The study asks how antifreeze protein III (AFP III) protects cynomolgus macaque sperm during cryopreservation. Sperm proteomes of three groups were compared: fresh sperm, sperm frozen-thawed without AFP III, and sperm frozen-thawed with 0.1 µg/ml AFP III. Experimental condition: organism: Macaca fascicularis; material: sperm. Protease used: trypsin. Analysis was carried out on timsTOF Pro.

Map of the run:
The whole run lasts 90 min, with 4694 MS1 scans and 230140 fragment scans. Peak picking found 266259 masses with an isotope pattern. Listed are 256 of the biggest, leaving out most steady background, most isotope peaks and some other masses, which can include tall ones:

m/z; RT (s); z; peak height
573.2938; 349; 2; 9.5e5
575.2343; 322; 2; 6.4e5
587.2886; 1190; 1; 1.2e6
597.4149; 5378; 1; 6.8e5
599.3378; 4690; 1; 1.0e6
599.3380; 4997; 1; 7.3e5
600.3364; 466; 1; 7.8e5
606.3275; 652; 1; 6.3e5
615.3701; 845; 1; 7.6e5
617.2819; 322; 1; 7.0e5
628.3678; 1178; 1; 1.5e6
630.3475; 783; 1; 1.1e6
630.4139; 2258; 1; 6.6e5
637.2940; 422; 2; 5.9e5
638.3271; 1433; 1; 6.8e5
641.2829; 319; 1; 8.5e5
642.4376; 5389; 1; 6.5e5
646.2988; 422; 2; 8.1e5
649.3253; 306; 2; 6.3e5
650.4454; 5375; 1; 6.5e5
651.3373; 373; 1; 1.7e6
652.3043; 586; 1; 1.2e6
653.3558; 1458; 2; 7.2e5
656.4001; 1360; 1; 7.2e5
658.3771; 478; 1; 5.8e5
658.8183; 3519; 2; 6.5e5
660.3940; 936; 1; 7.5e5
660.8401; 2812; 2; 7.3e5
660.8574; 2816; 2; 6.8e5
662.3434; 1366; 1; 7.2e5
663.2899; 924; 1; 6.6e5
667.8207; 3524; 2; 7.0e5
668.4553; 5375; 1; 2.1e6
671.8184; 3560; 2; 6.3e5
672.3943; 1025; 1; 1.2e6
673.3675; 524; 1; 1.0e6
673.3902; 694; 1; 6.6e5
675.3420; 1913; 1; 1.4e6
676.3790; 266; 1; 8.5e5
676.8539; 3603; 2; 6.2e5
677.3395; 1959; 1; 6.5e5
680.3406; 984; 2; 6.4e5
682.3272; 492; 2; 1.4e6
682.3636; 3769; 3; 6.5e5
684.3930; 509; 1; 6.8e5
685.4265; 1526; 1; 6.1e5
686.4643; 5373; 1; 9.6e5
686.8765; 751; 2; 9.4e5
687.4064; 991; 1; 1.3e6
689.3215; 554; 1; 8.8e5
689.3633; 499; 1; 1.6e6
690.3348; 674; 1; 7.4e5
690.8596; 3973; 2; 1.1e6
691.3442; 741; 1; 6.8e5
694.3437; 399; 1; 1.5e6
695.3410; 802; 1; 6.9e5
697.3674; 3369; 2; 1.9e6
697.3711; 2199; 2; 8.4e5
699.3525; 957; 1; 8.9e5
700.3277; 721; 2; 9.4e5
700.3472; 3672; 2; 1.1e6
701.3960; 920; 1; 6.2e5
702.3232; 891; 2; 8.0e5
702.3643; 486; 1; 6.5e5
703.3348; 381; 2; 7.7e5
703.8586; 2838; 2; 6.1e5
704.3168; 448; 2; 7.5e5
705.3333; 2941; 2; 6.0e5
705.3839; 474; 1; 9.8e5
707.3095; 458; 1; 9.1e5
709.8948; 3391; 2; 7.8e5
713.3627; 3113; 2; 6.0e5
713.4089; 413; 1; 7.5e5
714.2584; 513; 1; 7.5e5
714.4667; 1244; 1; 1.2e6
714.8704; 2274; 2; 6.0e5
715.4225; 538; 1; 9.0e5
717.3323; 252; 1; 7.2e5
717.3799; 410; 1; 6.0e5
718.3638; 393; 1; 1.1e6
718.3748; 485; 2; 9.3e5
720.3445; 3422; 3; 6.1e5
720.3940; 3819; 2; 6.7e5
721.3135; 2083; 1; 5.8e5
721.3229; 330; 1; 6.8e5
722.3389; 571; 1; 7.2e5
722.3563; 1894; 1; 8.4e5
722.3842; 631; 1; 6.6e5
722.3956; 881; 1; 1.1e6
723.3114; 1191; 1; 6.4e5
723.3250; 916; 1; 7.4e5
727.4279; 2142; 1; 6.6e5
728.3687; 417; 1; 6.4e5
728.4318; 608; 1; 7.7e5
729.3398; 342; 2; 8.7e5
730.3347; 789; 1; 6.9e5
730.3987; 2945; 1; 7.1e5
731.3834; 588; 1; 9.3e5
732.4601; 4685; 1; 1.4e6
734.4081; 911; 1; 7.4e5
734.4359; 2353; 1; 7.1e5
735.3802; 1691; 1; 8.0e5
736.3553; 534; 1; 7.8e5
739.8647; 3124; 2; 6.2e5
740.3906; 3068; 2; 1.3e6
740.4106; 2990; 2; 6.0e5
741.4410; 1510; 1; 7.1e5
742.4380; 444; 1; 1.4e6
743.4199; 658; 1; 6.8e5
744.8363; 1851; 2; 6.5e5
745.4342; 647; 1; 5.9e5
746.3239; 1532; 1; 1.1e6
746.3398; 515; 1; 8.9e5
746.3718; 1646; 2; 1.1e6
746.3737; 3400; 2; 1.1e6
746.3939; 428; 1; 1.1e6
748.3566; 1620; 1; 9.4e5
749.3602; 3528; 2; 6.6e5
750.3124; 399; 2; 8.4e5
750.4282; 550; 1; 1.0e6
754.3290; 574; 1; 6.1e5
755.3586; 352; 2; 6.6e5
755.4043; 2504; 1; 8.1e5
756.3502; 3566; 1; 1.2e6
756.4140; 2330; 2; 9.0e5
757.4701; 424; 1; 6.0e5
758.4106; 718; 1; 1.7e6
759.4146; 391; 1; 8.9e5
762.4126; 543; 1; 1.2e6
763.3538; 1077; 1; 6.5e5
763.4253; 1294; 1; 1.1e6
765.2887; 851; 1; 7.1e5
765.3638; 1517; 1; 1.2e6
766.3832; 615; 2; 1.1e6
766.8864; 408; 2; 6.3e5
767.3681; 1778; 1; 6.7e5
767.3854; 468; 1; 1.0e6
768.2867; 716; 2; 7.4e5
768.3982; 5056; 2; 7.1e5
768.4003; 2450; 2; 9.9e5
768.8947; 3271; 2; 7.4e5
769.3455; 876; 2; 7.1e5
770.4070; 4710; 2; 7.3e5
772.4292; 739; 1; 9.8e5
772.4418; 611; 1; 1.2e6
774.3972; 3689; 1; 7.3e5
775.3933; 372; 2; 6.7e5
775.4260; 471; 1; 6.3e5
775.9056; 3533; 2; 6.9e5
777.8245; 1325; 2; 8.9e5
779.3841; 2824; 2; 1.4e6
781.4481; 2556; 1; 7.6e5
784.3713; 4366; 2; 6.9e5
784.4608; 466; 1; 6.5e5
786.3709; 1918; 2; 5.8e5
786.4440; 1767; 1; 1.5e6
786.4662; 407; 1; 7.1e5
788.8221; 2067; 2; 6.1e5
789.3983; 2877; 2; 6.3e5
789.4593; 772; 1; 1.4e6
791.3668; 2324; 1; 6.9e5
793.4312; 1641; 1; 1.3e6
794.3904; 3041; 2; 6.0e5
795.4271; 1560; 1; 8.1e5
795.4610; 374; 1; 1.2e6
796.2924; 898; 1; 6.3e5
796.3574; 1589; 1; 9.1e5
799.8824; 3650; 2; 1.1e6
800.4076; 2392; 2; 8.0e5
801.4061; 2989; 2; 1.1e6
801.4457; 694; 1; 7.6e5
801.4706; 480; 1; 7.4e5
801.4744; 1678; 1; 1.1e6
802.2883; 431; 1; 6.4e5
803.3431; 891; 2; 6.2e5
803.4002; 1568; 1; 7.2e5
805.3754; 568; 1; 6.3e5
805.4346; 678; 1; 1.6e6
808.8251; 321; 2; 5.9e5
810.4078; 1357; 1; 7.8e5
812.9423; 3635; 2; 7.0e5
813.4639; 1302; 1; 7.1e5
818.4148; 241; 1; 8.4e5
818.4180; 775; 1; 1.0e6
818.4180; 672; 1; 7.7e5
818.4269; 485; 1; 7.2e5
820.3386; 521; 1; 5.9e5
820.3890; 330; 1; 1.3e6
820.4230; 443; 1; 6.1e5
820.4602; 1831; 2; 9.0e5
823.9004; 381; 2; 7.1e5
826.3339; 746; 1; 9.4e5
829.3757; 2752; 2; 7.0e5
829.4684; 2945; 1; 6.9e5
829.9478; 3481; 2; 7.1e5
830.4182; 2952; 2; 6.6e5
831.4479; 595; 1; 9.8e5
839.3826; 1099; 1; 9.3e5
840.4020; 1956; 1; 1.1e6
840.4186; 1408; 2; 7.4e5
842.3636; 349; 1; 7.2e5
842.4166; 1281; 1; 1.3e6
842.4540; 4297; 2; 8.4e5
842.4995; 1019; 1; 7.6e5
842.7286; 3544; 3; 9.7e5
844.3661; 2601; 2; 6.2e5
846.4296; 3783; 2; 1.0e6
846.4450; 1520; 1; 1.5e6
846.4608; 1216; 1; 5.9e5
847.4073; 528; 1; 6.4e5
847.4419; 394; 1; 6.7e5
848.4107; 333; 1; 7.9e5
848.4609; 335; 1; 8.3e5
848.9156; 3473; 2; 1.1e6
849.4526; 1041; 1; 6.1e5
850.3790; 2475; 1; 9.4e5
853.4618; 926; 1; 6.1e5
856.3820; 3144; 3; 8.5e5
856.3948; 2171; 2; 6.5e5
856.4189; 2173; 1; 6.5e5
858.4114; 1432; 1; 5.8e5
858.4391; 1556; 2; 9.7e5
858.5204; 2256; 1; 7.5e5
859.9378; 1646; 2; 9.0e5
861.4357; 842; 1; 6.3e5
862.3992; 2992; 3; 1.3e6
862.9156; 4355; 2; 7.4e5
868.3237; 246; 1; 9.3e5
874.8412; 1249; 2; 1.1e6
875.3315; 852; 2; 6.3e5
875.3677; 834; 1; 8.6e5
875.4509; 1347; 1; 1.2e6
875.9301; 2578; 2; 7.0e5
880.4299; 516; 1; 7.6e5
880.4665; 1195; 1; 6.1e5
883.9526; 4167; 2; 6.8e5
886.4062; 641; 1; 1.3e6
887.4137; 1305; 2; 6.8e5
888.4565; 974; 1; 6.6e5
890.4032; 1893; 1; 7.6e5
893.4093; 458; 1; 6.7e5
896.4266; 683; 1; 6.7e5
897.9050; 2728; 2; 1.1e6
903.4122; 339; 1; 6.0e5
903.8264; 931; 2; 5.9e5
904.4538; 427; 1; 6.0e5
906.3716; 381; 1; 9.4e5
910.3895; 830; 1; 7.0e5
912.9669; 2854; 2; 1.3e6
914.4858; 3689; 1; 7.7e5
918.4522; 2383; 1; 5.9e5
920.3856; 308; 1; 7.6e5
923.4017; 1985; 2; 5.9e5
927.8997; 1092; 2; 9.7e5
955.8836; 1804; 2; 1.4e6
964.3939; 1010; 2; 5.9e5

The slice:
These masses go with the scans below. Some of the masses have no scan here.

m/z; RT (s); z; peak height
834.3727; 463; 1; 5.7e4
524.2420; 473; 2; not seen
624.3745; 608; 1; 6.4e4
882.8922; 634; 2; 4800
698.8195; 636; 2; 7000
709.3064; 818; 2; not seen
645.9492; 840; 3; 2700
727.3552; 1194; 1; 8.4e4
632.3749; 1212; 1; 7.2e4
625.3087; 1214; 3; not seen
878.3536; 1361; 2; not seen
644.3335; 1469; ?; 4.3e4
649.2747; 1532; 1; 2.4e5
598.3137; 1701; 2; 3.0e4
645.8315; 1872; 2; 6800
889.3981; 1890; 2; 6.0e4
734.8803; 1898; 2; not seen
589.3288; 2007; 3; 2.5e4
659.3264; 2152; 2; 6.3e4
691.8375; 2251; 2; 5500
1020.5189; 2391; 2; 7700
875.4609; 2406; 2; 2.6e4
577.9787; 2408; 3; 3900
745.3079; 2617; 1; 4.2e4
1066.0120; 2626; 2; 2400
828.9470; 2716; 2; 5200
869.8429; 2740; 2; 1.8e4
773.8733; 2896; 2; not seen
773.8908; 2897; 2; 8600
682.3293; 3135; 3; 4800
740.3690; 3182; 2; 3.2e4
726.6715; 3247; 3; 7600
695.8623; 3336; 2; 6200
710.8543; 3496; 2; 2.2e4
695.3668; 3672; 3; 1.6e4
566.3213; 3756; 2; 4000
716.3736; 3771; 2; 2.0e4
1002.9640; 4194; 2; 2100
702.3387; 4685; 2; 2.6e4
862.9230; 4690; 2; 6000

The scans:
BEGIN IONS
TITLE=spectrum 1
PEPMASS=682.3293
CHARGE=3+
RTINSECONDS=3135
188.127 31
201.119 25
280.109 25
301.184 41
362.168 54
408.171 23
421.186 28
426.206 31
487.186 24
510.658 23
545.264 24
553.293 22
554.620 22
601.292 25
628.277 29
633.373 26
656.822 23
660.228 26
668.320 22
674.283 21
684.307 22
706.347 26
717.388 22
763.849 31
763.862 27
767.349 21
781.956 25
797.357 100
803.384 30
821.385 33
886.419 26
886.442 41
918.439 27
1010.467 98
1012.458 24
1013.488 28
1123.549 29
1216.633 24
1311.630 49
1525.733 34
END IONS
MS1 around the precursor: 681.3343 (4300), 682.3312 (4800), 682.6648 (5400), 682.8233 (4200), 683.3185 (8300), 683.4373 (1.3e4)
Possible identities:
#1 IC[Carbamidomethyl]FVDVSTLNVEDKDYK	secure
Explained peaks: 362.168 is internal-FVD | 408.171 is y3-NH3 | 421.186 is b3 | 553.293 is y4 | 668.320 is y5 | 797.357 is y6 | 821.385 is b7 | 886.442 is y15++ | 1010.467 is y8 | 1123.549 is y9 | 1311.630 is y11 | 1525.733 is y13

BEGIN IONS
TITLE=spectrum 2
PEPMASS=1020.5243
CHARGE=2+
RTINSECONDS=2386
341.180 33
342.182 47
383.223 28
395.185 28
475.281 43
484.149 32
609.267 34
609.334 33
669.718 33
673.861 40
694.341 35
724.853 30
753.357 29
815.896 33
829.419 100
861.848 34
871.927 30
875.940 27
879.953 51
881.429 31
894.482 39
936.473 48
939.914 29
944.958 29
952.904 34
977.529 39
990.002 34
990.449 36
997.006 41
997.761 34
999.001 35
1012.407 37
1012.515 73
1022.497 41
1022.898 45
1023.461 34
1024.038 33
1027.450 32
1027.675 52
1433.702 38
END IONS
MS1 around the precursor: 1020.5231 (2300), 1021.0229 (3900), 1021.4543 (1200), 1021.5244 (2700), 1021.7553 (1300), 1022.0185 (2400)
Possible identities:
#1 PAITPQSQPATADSTVTVQK	uncertain
Explained peaks: 383.223 is b4 | 475.281 is y4 | 609.334 is y12++ | 829.419 is y16++ | 879.953 is y17++ | 936.473 is y18++

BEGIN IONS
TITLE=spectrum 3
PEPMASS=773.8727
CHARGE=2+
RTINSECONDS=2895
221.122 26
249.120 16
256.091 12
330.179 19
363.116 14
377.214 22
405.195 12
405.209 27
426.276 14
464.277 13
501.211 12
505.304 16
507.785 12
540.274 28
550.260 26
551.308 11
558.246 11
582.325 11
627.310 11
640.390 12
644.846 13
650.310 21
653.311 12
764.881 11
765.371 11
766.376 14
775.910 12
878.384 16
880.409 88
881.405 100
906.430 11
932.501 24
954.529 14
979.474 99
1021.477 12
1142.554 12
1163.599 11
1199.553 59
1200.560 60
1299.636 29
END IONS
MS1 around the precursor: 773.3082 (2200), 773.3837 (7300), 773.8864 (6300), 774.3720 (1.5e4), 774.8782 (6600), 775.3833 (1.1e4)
Possible identities:
#1 FTVGYVDDTQFVR	probable
Explained peaks: 221.122 is a2 | 249.120 is b2 | 330.179 is b3-H2O | 377.214 is a4 | 405.209 is b4 | 550.260 is b5-H2O | 765.371 is precursor-NH3++ | 880.409 is y7 | 979.474 is y8 | 1199.553 is y10 | 1200.560 is y10 13C

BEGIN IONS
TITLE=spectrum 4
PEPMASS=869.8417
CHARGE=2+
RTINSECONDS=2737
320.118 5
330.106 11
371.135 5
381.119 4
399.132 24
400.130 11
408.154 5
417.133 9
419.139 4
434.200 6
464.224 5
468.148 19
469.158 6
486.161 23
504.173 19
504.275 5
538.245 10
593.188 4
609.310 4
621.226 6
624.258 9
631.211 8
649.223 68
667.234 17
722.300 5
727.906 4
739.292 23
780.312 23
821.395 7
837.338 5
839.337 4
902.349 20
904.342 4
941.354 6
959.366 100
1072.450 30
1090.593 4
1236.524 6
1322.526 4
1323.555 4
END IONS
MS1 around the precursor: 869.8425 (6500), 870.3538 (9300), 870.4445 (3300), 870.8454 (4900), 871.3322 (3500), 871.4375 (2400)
Possible identities:
#1 C[Pyro-carbamidomethyl]VSSSYLGYDC[Carbamidomethyl]TTDK	favoured
Explained peaks: 330.106 is b3 | 399.132 is b4-H2O | 417.133 is b4 | 464.224 is y4 | 486.161 is b5-H2O | 504.173 is b5 | 624.258 is y5 | 649.223 is b6-H2O | 667.234 is b6 | 739.292 is y6 | 780.312 is b7 | 837.338 is b8 | 902.349 is y7 | 941.354 is y8-H2O | 959.366 is y8 | 1072.450 is y9 | 1322.526 is y11

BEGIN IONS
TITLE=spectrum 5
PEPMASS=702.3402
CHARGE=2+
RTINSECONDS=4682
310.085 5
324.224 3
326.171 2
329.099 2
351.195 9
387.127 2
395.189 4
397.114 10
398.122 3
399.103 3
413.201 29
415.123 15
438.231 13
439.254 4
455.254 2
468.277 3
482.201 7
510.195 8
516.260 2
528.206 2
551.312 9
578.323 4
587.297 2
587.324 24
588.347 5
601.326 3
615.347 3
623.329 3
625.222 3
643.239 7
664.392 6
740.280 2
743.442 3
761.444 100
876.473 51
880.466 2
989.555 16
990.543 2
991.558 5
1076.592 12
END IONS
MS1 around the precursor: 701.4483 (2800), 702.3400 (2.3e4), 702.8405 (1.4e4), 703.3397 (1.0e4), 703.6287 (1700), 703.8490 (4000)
Possible identities:
#1 C[Pyro-carbamidomethyl]SPSLDPLLSGFK	favoured
Explained peaks: 310.085 is b3-H2O | 324.224 is internal-PLL | 351.195 is y3 | 387.127 is a4 | 397.114 is b4-H2O | 413.201 is internal-PSLD | 415.123 is b4 | 438.231 is y4 | 468.277 is internal-PLLSG | 510.195 is b5-H2O | 528.206 is b5 | 551.312 is y5 | 578.323 is y11-H2O++ | 587.324 is y11++ | 615.347 is internal-PLLSGF | 623.329 is internal-PSLDPL | 625.222 is b6-H2O | 643.239 is b6 | 664.392 is y6 | 740.280 is b7 | 743.442 is y7-H2O | 761.444 is y7 | 876.473 is y8 | 989.555 is y9 | 1076.592 is y10

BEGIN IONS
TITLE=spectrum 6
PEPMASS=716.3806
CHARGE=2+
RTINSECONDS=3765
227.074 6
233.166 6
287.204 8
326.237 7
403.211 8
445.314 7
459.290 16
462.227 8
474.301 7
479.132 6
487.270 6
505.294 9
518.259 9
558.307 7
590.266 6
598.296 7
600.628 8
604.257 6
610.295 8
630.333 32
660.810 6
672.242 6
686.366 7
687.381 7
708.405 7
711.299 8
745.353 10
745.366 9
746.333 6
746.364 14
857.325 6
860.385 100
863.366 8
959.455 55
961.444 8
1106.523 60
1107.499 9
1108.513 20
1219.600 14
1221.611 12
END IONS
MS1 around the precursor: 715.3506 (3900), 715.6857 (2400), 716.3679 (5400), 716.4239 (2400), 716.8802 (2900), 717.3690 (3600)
Possible identities:
#1 IVIFVDDLNMPR	secure
Explained peaks: 326.237 is b3 | 403.211 is y3 | 459.290 is internal-VIFV | 610.295 is y10++ | 630.333 is y5 | 745.366 is y6 | 860.385 is y7 | 959.455 is y8 | 1106.523 is y9 | 1219.600 is y10

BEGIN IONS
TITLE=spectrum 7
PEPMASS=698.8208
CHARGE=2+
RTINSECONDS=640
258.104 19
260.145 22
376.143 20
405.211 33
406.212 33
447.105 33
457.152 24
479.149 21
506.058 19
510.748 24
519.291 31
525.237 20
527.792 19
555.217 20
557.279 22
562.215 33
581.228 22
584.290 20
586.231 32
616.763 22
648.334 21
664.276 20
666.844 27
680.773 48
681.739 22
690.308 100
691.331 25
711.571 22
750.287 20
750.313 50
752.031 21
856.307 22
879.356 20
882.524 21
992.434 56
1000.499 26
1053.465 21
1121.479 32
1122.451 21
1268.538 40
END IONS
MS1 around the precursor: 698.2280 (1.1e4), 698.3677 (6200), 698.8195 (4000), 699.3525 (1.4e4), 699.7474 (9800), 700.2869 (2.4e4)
Possible identities:
#1 KFELESEEEEK	secure
Explained peaks: 405.211 is b3 | 616.763 is b10-H2O++ | 690.308 is precursor-NH3++ | 750.313 is y6 | 879.356 is y7 | 992.434 is y8 | 1121.479 is b9 | 1268.538 is y10

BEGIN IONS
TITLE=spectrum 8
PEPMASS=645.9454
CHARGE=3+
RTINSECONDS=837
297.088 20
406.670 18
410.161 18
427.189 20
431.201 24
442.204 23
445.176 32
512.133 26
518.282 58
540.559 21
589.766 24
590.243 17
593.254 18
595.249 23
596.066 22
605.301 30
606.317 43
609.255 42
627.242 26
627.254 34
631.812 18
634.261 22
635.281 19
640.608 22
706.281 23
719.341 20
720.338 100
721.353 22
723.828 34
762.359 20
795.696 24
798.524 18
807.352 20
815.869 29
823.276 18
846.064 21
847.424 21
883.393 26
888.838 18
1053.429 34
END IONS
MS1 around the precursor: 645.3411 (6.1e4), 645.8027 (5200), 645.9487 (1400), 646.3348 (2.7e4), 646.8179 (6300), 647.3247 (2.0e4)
Possible identities:
#1 C[Carbamidomethyl]ESIHPSQNYDSETLR	probable
Explained peaks: 427.189 is internal-PSQN | 442.204 is y7++ | 518.282 is y4 | 627.254 is b5 | 706.281 is b6-H2O | 720.338 is y6 | 723.828 is y12++ | 883.393 is y7 | 1053.429 is b9

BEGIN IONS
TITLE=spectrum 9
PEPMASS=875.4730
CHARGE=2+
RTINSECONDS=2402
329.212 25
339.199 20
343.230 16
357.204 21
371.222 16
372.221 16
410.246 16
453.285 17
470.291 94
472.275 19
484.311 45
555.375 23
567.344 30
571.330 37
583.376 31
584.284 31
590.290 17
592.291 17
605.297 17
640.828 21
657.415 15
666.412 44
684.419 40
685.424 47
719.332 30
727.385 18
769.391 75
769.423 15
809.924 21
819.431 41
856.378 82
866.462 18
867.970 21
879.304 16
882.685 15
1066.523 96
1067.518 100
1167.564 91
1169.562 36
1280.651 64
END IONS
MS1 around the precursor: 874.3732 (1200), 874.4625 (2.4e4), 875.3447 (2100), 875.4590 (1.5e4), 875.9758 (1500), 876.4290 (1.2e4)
Possible identities:
#1 IVSGIITPIHEQWEK	secure
Explained peaks: 329.212 is a4 | 339.199 is b4-H2O | 357.204 is b4 | 371.222 is internal-SGII | 470.291 is b5 | 583.376 is b6 | 584.284 is y9++ | 590.290 is y4 | 605.297 is internal-PIHEQ | 640.828 is y10++ | 666.412 is b7-H2O | 684.419 is b7 | 719.332 is y5 | 769.391 is y13++ | 809.924 is y14-H2O++ | 856.378 is y6 | 866.462 is precursor-H2O++ | 1066.523 is y8 | 1067.518 is y8 13C | 1167.564 is y9 | 1280.651 is y10

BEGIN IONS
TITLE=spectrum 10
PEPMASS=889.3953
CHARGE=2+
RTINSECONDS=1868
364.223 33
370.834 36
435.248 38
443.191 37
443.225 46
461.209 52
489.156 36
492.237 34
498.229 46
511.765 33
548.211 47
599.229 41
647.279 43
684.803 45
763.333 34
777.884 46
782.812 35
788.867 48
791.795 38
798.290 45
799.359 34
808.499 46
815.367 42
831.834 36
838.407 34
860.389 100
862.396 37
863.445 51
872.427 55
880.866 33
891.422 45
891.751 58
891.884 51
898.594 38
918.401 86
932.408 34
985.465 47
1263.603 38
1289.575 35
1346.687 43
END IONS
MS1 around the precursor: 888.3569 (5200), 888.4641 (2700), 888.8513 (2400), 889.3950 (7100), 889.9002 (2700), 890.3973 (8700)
Possible identities: unassigned

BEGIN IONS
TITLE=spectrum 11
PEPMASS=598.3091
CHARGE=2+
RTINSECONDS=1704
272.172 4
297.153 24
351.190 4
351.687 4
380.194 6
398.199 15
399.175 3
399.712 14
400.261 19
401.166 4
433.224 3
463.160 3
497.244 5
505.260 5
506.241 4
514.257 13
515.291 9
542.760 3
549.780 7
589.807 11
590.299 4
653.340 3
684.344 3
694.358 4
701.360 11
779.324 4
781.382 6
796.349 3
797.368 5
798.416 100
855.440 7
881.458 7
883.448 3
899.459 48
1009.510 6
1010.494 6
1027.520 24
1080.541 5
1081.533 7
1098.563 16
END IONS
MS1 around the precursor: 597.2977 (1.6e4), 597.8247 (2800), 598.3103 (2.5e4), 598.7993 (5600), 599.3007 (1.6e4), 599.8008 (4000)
Possible identities:
#1 PAQTPWDKPR	secure
Explained peaks: 272.172 is y2 | 297.153 is b3 | 351.190 is y5++ | 380.194 is b4-H2O | 398.199 is b4 | 399.712 is y6++ | 400.261 is y3 | 505.260 is y8-H2O++ | 514.257 is y8++ | 515.291 is y4 | 549.780 is y9++ | 589.807 is precursor-NH3++ | 684.344 is y5-NH3 | 701.360 is y5 | 779.324 is b7-NH3 | 781.382 is y6-NH3 | 796.349 is b7 | 798.416 is y6 | 881.458 is y7-H2O | 899.459 is y7 | 1009.510 is y8-H2O | 1010.494 is y8-NH3 | 1027.520 is y8 | 1080.541 is y9-H2O | 1081.533 is y9-NH3 | 1098.563 is y9

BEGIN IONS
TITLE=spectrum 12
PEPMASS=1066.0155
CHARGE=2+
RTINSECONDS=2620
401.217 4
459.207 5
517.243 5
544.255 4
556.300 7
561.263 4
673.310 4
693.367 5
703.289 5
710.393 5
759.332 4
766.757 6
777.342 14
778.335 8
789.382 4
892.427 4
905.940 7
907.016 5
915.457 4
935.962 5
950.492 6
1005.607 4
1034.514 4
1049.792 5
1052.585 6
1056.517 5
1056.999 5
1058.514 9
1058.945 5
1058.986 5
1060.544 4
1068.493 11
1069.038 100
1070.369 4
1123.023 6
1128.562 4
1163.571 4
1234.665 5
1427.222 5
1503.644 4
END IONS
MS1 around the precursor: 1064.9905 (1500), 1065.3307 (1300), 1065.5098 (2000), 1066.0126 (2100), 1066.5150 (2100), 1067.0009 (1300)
Possible identities:
#1 AQM[Oxidation]ITDTPITQEGVLDPER as its M+1 isotope	uncertain
Explained peaks: 401.217 is y3 | 561.263 is b5 | 710.393 is y6-H2O | 759.332 is b7-H2O | 777.342 is b7 | 1056.517 is precursor-H2O++ | 1056.999 is precursor-NH3++

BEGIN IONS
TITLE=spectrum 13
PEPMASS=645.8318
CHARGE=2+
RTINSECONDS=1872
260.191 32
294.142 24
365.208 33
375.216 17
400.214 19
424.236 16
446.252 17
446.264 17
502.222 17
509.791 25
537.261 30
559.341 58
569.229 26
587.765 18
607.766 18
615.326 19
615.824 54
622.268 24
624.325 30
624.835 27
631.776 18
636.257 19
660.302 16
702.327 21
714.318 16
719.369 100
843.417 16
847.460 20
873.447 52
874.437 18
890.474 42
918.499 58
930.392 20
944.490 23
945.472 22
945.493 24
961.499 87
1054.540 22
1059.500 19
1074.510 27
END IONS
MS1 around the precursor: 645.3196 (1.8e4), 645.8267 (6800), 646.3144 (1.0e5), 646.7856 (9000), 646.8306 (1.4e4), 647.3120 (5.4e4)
Possible identities:
#1 ETVAK[Carbamyl]C[Carbamidomethyl]IADLK	probable
Explained peaks: 260.191 is y2 | 375.216 is y3 | 446.264 is y4 | 559.341 is y5 | 714.318 is b6-H2O | 719.369 is y6 | 873.447 is y7-NH3 | 890.474 is y7 | 944.490 is y8-NH3 | 945.493 is y8-NH3 13C | 961.499 is y8

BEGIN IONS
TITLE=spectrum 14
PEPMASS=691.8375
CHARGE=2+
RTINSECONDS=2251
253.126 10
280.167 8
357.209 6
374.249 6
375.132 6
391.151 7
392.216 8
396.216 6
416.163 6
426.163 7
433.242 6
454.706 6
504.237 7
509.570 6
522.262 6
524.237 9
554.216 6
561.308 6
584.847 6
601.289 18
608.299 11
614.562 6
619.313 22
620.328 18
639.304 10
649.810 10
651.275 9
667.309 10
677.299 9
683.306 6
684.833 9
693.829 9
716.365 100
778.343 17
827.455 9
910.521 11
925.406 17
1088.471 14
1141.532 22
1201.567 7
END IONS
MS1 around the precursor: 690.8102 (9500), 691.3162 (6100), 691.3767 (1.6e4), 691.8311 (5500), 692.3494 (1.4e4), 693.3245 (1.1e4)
Possible identities:
#1 LQFDYPPPATPH	secure
Explained peaks: 253.126 is y2 | 426.163 is internal-FDY | 504.237 is b4 | 522.262 is y5 | 554.216 is internal-QFDY | 619.313 is y6 | 639.304 is a5 | 667.309 is b5 | 716.365 is y7 | 1141.532 is y10

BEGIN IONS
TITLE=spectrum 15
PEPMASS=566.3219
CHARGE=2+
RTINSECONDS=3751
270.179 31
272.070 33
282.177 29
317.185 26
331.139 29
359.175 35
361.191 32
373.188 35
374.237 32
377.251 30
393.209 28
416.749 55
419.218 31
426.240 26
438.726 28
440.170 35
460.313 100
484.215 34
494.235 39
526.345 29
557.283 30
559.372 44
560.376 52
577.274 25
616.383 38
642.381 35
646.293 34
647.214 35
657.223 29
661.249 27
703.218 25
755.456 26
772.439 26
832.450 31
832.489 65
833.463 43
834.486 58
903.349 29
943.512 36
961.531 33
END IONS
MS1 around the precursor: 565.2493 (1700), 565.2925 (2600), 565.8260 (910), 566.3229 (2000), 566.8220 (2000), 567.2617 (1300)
Possible identities:
#1 GLEC[Carbamidomethyl]LVSILK	favoured
Explained peaks: 373.188 is internal-C[Carbamidomethyl]LV | 416.749 is y7++ | 460.313 is y4 | 559.372 is y5 | 832.489 is y7 | 943.512 is y8-H2O | 961.531 is y8

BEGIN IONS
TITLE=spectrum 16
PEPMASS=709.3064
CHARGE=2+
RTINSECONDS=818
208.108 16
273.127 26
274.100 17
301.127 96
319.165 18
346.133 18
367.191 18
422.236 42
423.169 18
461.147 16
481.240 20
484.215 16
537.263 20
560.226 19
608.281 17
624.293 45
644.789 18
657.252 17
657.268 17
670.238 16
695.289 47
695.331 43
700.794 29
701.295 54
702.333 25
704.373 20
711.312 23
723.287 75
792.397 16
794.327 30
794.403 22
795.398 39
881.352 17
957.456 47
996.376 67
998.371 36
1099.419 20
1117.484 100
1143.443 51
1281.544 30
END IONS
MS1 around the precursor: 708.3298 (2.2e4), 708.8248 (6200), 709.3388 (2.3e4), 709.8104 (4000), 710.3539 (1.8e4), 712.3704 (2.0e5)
Possible identities:
#1 HYC[Carbamidomethyl]YVASDFQK	secure
Explained peaks: 273.127 is a2 | 274.100 is internal-ASD | 301.127 is b2 | 422.236 is y3 | 423.169 is internal-C[Carbamidomethyl]YV | 537.263 is y4 | 624.293 is y5 | 695.289 is a5 | 695.331 is y6 | 700.794 is precursor-NH3++ | 723.287 is b5 | 794.327 is b6 | 794.403 is y7 | 881.352 is b7 | 957.456 is y8 | 996.376 is b8 | 1117.484 is y9 | 1143.443 is b9

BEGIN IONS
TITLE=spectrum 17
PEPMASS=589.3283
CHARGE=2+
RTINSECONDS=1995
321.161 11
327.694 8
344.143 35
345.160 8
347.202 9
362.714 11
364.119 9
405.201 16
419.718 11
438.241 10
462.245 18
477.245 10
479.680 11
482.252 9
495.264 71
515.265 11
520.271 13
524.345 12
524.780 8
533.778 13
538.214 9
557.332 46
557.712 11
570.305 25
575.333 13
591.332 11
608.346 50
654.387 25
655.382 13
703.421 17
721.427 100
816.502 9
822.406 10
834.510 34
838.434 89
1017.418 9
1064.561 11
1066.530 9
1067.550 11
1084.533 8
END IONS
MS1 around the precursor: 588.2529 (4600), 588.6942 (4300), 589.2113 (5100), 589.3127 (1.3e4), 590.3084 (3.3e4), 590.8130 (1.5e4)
Possible identities:
#1 DDLLLIGPGHK	secure
Explained peaks: 344.143 is b3 | 438.241 is y4 | 495.264 is y5 | 570.305 is b5 | 608.346 is y6 | 721.427 is y7 | 834.510 is y8

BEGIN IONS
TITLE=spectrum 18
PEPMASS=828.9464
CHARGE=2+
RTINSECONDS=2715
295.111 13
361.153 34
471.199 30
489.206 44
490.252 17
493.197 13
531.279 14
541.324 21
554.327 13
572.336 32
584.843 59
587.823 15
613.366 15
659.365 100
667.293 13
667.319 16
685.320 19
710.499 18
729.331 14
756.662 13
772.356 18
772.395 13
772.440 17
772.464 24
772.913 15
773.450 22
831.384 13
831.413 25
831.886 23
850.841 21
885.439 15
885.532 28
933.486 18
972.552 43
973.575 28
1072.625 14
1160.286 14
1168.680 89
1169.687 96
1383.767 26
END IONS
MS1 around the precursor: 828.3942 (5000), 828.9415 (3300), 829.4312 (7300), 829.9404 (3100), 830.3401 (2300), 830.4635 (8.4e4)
Possible identities:
#1 LC[Carbamidomethyl]SQPVSILSPNTLK	secure
Explained peaks: 361.153 is b3 | 471.199 is b4-H2O | 489.206 is b4 | 554.327 is y5-H2O | 572.336 is y5 | 584.843 is y11++ | 659.365 is y6 | 667.319 is b6-H2O | 685.320 is b6 | 772.356 is b7 | 772.395 is y14++ | 772.440 is y7 | 885.439 is b8 | 885.532 is y8 | 972.552 is y9 | 1168.680 is y11 | 1169.687 is y11 13C | 1383.767 is y13

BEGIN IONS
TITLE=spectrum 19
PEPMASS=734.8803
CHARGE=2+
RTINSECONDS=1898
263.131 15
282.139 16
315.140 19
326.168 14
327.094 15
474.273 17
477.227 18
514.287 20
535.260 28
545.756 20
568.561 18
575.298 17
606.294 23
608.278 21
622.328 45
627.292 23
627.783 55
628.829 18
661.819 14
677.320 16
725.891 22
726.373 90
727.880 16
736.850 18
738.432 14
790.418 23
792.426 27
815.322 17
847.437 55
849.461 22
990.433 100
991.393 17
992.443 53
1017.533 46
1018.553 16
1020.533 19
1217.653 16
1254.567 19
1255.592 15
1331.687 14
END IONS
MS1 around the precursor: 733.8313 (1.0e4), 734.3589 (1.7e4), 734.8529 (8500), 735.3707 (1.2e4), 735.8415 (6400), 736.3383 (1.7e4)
Possible identities:
#1 HGGSLGLGLAAMGTAR	secure
Explained peaks: 535.260 is y5 | 606.294 is y6 | 622.328 is b7 | 628.829 is y14-H2O++ | 677.320 is y7 | 725.891 is precursor-H2O++ | 726.373 is precursor-NH3++ | 790.418 is y8 | 792.426 is b9 | 847.437 is y9 | 1017.533 is y11 | 1217.653 is y13 | 1331.687 is y15

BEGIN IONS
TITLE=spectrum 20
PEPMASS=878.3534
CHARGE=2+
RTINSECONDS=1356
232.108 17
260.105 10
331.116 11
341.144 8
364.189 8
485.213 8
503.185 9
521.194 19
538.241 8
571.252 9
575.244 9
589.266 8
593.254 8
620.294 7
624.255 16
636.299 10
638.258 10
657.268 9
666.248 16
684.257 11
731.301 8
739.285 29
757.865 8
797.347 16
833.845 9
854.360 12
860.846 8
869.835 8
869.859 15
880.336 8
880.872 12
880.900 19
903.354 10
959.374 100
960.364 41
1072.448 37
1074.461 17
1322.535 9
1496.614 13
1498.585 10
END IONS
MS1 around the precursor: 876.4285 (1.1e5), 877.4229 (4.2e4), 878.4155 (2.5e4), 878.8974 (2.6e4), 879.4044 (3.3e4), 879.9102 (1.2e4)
Possible identities:
#1 C[Carbamidomethyl]VSSSYLGYDC[Carbamidomethyl]TTDK	secure
Explained peaks: 232.108 is a2 | 260.105 is b2 | 503.185 is b5-H2O | 521.194 is b5 | 624.255 is y5 | 666.248 is b6-H2O | 684.257 is b6 | 739.285 is y6 | 797.347 is b7 | 854.360 is b8 | 869.859 is precursor-NH3++ | 959.374 is y8 | 1072.448 is y9 | 1322.535 is y11 | 1496.614 is y13

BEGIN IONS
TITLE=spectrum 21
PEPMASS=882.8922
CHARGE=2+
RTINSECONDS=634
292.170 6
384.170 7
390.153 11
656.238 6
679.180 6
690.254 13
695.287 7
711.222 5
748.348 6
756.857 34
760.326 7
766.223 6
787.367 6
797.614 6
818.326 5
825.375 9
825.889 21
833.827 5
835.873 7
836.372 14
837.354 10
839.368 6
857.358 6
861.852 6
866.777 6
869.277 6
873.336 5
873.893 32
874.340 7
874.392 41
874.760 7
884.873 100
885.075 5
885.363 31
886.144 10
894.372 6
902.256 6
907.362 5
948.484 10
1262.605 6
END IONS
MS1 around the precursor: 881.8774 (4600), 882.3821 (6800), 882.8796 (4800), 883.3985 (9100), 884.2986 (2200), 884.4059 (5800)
Possible identities:
#1 DHHNWQATLQNESGK	outside chance
Explained peaks: 390.153 is b3 | 748.348 is y13-NH3++ | 756.857 is y13++ | 818.326 is b6 | 873.893 is precursor-H2O++ | 874.392 is precursor-NH3++

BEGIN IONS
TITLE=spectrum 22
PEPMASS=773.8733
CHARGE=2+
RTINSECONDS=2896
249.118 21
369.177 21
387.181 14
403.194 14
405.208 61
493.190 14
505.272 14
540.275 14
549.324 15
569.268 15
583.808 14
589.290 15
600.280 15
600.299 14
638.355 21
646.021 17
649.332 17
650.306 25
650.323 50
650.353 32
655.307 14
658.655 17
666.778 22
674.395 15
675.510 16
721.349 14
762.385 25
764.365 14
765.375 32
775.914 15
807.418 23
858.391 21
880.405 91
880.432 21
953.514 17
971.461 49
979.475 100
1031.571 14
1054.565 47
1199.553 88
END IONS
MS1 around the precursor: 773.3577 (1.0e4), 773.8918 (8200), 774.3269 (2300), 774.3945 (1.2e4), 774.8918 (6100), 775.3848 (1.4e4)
The same precursor as scan 3 and at about the same time. The peaks in common include that scan's b2, b4, y7, y8 and y10.
Possible identities:
#1 FTVGYVDDTQFVR	secure
Explained peaks: 249.118 is b2 | 405.208 is b4 | 493.190 is internal-YVDD | 600.280 is y10++ | 649.332 is b6-H2O | 650.353 is y5 | 765.375 is y6 | 880.405 is y7 | 979.475 is y8 | 1199.553 is y10

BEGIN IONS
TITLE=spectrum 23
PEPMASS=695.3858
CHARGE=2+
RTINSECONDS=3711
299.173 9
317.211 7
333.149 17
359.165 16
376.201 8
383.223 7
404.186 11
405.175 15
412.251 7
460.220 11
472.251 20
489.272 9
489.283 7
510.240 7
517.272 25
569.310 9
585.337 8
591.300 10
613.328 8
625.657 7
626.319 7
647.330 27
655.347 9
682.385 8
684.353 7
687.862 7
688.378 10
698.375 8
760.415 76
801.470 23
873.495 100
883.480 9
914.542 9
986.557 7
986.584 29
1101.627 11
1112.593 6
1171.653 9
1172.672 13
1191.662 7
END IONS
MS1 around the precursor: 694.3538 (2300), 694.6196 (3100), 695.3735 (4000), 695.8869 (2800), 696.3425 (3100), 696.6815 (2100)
Possible identities:
#1 AFANILLNDIASK	probable
Explained peaks: 404.186 is b4 | 412.251 is internal-ANIL | 517.272 is b5 | 613.328 is b6-NH3 | 647.330 is y6 | 760.415 is y7 | 873.495 is y8 | 986.584 is y9 | 1171.653 is y11

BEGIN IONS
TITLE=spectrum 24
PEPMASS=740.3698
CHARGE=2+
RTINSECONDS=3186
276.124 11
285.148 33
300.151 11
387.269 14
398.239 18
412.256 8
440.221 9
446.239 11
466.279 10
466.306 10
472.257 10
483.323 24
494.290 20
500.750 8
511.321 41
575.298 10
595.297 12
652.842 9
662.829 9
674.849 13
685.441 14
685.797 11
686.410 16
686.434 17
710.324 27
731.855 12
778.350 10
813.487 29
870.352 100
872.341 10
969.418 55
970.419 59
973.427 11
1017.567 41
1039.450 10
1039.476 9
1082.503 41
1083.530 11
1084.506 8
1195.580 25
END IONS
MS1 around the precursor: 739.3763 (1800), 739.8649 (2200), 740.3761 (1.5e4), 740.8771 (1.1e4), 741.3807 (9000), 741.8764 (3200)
Possible identities:
#1 VGQLLVC[Carbamidomethyl]N[Deamidated]C[Carbamidomethyl]IFR	secure
Explained peaks: 398.239 is b4 | 483.323 is a5 | 494.290 is b5-NH3 | 511.321 is b5 | 595.297 is y4 | 710.324 is y5 | 731.855 is precursor-NH3++ | 870.352 is y6 | 969.418 is y7 | 970.419 is y7 13C | 1082.503 is y8 | 1195.580 is y9

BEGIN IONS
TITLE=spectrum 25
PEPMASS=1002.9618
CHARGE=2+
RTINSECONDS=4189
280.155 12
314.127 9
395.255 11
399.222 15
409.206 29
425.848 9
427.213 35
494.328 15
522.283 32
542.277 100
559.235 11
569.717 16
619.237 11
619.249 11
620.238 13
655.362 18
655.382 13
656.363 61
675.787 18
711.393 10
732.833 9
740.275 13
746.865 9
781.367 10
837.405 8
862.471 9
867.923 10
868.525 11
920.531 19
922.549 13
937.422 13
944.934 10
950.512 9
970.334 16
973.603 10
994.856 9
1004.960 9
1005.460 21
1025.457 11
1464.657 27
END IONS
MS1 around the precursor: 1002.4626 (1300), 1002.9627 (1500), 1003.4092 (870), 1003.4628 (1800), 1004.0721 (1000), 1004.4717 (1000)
Possible identities:
#1 NAVC[Carbamidomethyl]C[Carbamidomethyl]YN[Deamidated]SPAVILPISEP	uncertain
#2 N[Deamidated]AVC[Carbamidomethyl]C[Carbamidomethyl]YNSPAVILPISEP	outside chance
Explained peaks (best match): 427.213 is y4-H2O | 542.277 is y5 | 655.362 is y6 | 920.531 is y9-H2O | 970.334 is b8

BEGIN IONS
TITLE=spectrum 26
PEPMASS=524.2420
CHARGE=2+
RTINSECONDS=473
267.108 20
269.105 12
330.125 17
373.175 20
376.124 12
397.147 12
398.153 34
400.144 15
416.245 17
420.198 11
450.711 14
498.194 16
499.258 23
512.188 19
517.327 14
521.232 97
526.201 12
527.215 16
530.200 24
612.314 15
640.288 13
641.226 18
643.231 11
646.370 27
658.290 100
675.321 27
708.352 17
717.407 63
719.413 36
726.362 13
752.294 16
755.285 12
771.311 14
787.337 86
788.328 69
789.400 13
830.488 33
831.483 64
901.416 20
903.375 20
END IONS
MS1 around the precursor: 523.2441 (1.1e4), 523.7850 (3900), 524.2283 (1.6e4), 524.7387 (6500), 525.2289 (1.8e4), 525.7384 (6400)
Possible identities:
#1 FLEHMQDK	probable
Explained peaks: 373.175 is y3-NH3 | 450.711 is y7++ | 512.188 is internal-HMQD | 521.232 is y4 | 640.288 is b5-H2O | 658.290 is b5 | 787.337 is y6

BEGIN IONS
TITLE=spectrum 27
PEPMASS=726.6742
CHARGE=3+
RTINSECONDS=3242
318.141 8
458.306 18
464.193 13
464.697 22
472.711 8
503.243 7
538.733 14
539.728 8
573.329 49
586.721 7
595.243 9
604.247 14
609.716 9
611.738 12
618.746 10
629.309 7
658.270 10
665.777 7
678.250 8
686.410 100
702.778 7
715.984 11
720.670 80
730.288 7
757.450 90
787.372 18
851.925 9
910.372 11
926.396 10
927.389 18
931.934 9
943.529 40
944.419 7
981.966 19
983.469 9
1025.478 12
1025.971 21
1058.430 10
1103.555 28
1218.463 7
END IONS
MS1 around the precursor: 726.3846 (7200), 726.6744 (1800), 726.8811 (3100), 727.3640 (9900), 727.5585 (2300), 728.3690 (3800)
Possible identities:
#1 QSTC[Carbamidomethyl]KPNQMC[Carbamidomethyl]WALDGLLR	secure
Explained peaks: 458.306 is y4 | 464.193 is b8-NH3++ | 472.711 is b8++ | 573.329 is y5 | 686.410 is y6 | 702.778 is b11-NH3++ | 720.670 is precursor-H2O+++ | 757.450 is y7 | 787.372 is y13++ | 926.396 is b8-H2O | 927.389 is b8-NH3 | 943.529 is y8 | 944.419 is b8 | 981.966 is y16++ | 1025.478 is y17++ | 1025.971 is y17++ 13C | 1058.430 is b9-NH3 | 1103.555 is y9 | 1218.463 is b10-NH3

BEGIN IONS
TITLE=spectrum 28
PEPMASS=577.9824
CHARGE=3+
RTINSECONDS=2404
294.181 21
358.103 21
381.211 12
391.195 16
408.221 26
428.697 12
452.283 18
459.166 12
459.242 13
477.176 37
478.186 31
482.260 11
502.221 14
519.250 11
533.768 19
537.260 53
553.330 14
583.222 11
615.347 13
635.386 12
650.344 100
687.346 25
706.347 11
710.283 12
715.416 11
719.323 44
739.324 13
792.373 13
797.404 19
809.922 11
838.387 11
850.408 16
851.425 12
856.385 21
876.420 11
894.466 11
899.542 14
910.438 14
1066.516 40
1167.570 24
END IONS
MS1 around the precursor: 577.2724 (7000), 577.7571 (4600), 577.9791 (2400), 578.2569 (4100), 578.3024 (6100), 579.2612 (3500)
Possible identities:
#1 IVS[Dehydrated]GIITPIHEQWEK	outside chance
Explained peaks: 428.697 is y6++ | 452.283 is b5 | 533.768 is y8++ | 719.323 is y5 | 809.922 is y14++ | 838.387 is y6-H2O | 856.385 is y6 | 1066.516 is y8 | 1167.570 is y9

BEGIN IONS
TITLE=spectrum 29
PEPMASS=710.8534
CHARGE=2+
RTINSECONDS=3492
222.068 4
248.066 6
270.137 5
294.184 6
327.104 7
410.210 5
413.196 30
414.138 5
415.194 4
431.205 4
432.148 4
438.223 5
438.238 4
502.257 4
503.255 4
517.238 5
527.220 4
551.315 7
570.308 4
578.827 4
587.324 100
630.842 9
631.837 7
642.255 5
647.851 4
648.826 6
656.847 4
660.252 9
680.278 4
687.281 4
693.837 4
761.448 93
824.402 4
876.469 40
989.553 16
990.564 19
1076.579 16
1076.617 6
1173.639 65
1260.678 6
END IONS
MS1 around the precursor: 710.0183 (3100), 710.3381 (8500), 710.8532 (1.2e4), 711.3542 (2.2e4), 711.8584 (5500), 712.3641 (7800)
Possible identities:
#1 C[Carbamidomethyl]SPSLDPLLSGFK	secure
Explained peaks: 248.066 is b2 | 294.184 is y2 | 327.104 is b3-H2O | 413.196 is internal-PSLD | 414.138 is b4-H2O | 432.148 is b4 | 438.238 is y4 | 527.220 is b5-H2O | 551.315 is y5 | 578.827 is y11-NH3++ | 587.324 is y11++ | 630.842 is y12++ | 642.255 is b6-H2O | 660.252 is b6 | 761.448 is y7 | 876.469 is y8 | 989.553 is y9 | 990.564 is y9 13C | 1076.617 is y10 | 1173.639 is y11 | 1260.678 is y12

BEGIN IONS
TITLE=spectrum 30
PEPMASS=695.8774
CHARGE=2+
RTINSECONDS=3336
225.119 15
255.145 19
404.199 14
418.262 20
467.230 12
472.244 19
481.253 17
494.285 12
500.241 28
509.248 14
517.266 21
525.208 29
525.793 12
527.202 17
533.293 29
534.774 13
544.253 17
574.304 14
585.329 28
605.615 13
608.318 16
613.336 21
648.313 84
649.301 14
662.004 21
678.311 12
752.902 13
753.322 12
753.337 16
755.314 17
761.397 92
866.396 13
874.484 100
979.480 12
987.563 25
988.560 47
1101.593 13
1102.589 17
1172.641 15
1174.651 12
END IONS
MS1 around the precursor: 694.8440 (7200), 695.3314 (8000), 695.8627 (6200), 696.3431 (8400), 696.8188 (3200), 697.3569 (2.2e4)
Against scan 23, this peptide measures about 0.98 Da heavier. Shifted by that mass: scan 23's y6 to 648.313, y7 to 761.397, y8 to 874.484, y9 to 987.563, y11 to 1172.641.
Possible identities:
#1 AFANILLN[Deamidated]DIASK	secure
Explained peaks: 418.262 is y4 | 494.285 is y9++ | 500.241 is b5-NH3 | 533.293 is y5 | 648.313 is y6 | 761.397 is y7 | 874.484 is y8 | 987.563 is y9 | 1172.641 is y11

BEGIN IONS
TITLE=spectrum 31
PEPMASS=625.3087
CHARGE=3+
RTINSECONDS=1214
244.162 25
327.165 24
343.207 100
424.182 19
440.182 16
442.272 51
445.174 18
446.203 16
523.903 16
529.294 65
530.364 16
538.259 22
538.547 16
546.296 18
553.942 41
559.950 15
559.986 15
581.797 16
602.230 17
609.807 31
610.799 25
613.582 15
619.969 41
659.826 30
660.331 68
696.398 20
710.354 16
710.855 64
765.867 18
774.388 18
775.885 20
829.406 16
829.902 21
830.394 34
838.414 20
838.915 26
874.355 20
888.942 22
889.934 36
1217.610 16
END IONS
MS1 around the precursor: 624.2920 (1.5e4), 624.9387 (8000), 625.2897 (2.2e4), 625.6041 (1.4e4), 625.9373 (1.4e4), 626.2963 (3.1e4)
Possible identities:
#1 PTQQTTC[Carbamidomethyl]GPGPGHLVPAR	secure
Explained peaks: 327.165 is b3 | 343.207 is y3 | 442.272 is y4 | 529.294 is y11++ | 538.259 is b5-H2O | 659.826 is y13++ | 710.354 is y14++ | 765.867 is y15-NH3++ | 774.388 is y15++ | 829.406 is y16-H2O++ | 829.902 is y16-NH3++ | 838.414 is y16++ | 838.915 is y16++ 13C | 874.355 is b8 | 888.942 is y17++ | 1217.610 is y12

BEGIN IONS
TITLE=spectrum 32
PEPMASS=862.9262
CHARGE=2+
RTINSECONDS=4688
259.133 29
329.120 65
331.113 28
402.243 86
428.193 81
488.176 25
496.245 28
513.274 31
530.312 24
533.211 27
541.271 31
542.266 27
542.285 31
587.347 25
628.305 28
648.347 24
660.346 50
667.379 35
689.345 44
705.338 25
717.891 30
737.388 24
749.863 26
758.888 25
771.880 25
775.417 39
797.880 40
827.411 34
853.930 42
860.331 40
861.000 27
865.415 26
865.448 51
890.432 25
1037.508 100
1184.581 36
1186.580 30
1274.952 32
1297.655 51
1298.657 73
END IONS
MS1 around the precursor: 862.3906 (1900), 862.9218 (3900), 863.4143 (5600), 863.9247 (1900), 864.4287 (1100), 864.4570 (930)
Possible identities:
#1 APC[Carbamidomethyl]VLFFDELDSIAK	probable
Explained peaks: 329.120 is b3 | 428.193 is b4 | 541.271 is b5 | 775.417 is y7 | 827.411 is y14++ | 853.930 is precursor-H2O++ | 890.432 is y8 | 1037.508 is y9 | 1184.581 is y10 | 1297.655 is y11 | 1298.657 is y11 13C

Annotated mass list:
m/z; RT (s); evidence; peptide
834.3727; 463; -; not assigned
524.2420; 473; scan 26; FLEHMQDK
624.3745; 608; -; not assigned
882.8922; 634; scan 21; DHHNWQATLQNESGK (only a guess)
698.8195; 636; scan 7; KFELESEEEEK
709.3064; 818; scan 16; HYC[Carbamidomethyl]YVASDFQK
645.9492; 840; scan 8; C[Carbamidomethyl]ESIHPSQNYDSETLR
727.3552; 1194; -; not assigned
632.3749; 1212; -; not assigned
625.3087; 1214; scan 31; PTQQTTC[Carbamidomethyl]GPGPGHLVPAR
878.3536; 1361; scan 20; C[Carbamidomethyl]VSSSYLGYDC[Carbamidomethyl]TTDK
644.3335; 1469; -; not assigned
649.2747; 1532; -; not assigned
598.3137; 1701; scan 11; PAQTPWDKPR
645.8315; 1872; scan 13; ETVAK[Carbamyl]C[Carbamidomethyl]IADLK
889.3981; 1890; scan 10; not assigned
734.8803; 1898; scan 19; HGGSLGLGLAAMGTAR
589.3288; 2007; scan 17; DDLLLIGPGHK
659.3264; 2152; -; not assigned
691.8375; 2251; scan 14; LQFDYPPPATPH
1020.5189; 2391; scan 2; PAITPQSQPATADSTVTVQK (uncertain)
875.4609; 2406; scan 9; IVSGIITPIHEQWEK
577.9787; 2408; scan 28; IVS[Dehydrated]GIITPIHEQWEK (only a guess)
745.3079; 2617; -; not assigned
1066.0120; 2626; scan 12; AQM[Oxidation]ITDTPITQEGVLDPER as its M+1 isotope (uncertain)
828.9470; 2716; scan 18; LC[Carbamidomethyl]SQPVSILSPNTLK
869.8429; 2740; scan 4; C[Pyro-carbamidomethyl]VSSSYLGYDC[Carbamidomethyl]TTDK (uncertain)
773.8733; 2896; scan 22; FTVGYVDDTQFVR
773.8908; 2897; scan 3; FTVGYVDDTQFVR
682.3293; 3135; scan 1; IC[Carbamidomethyl]FVDVSTLNVEDKDYK
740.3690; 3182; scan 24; VGQLLVC[Carbamidomethyl]N[Deamidated]C[Carbamidomethyl]IFR
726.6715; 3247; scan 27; QSTC[Carbamidomethyl]KPNQMC[Carbamidomethyl]WALDGLLR
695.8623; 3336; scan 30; AFANILLN[Deamidated]DIASK
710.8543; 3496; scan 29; C[Carbamidomethyl]SPSLDPLLSGFK
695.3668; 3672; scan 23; AFANILLNDIASK
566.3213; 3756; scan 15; GLEC[Carbamidomethyl]LVSILK (uncertain)
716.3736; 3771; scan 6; IVIFVDDLNMPR
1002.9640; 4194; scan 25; NAVC[Carbamidomethyl]C[Carbamidomethyl]YN[Deamidated]SPAVILPISEP (only a guess)
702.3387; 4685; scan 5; C[Pyro-carbamidomethyl]SPSLDPLLSGFK (uncertain)
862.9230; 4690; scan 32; APC[Carbamidomethyl]VLFFDELDSIAK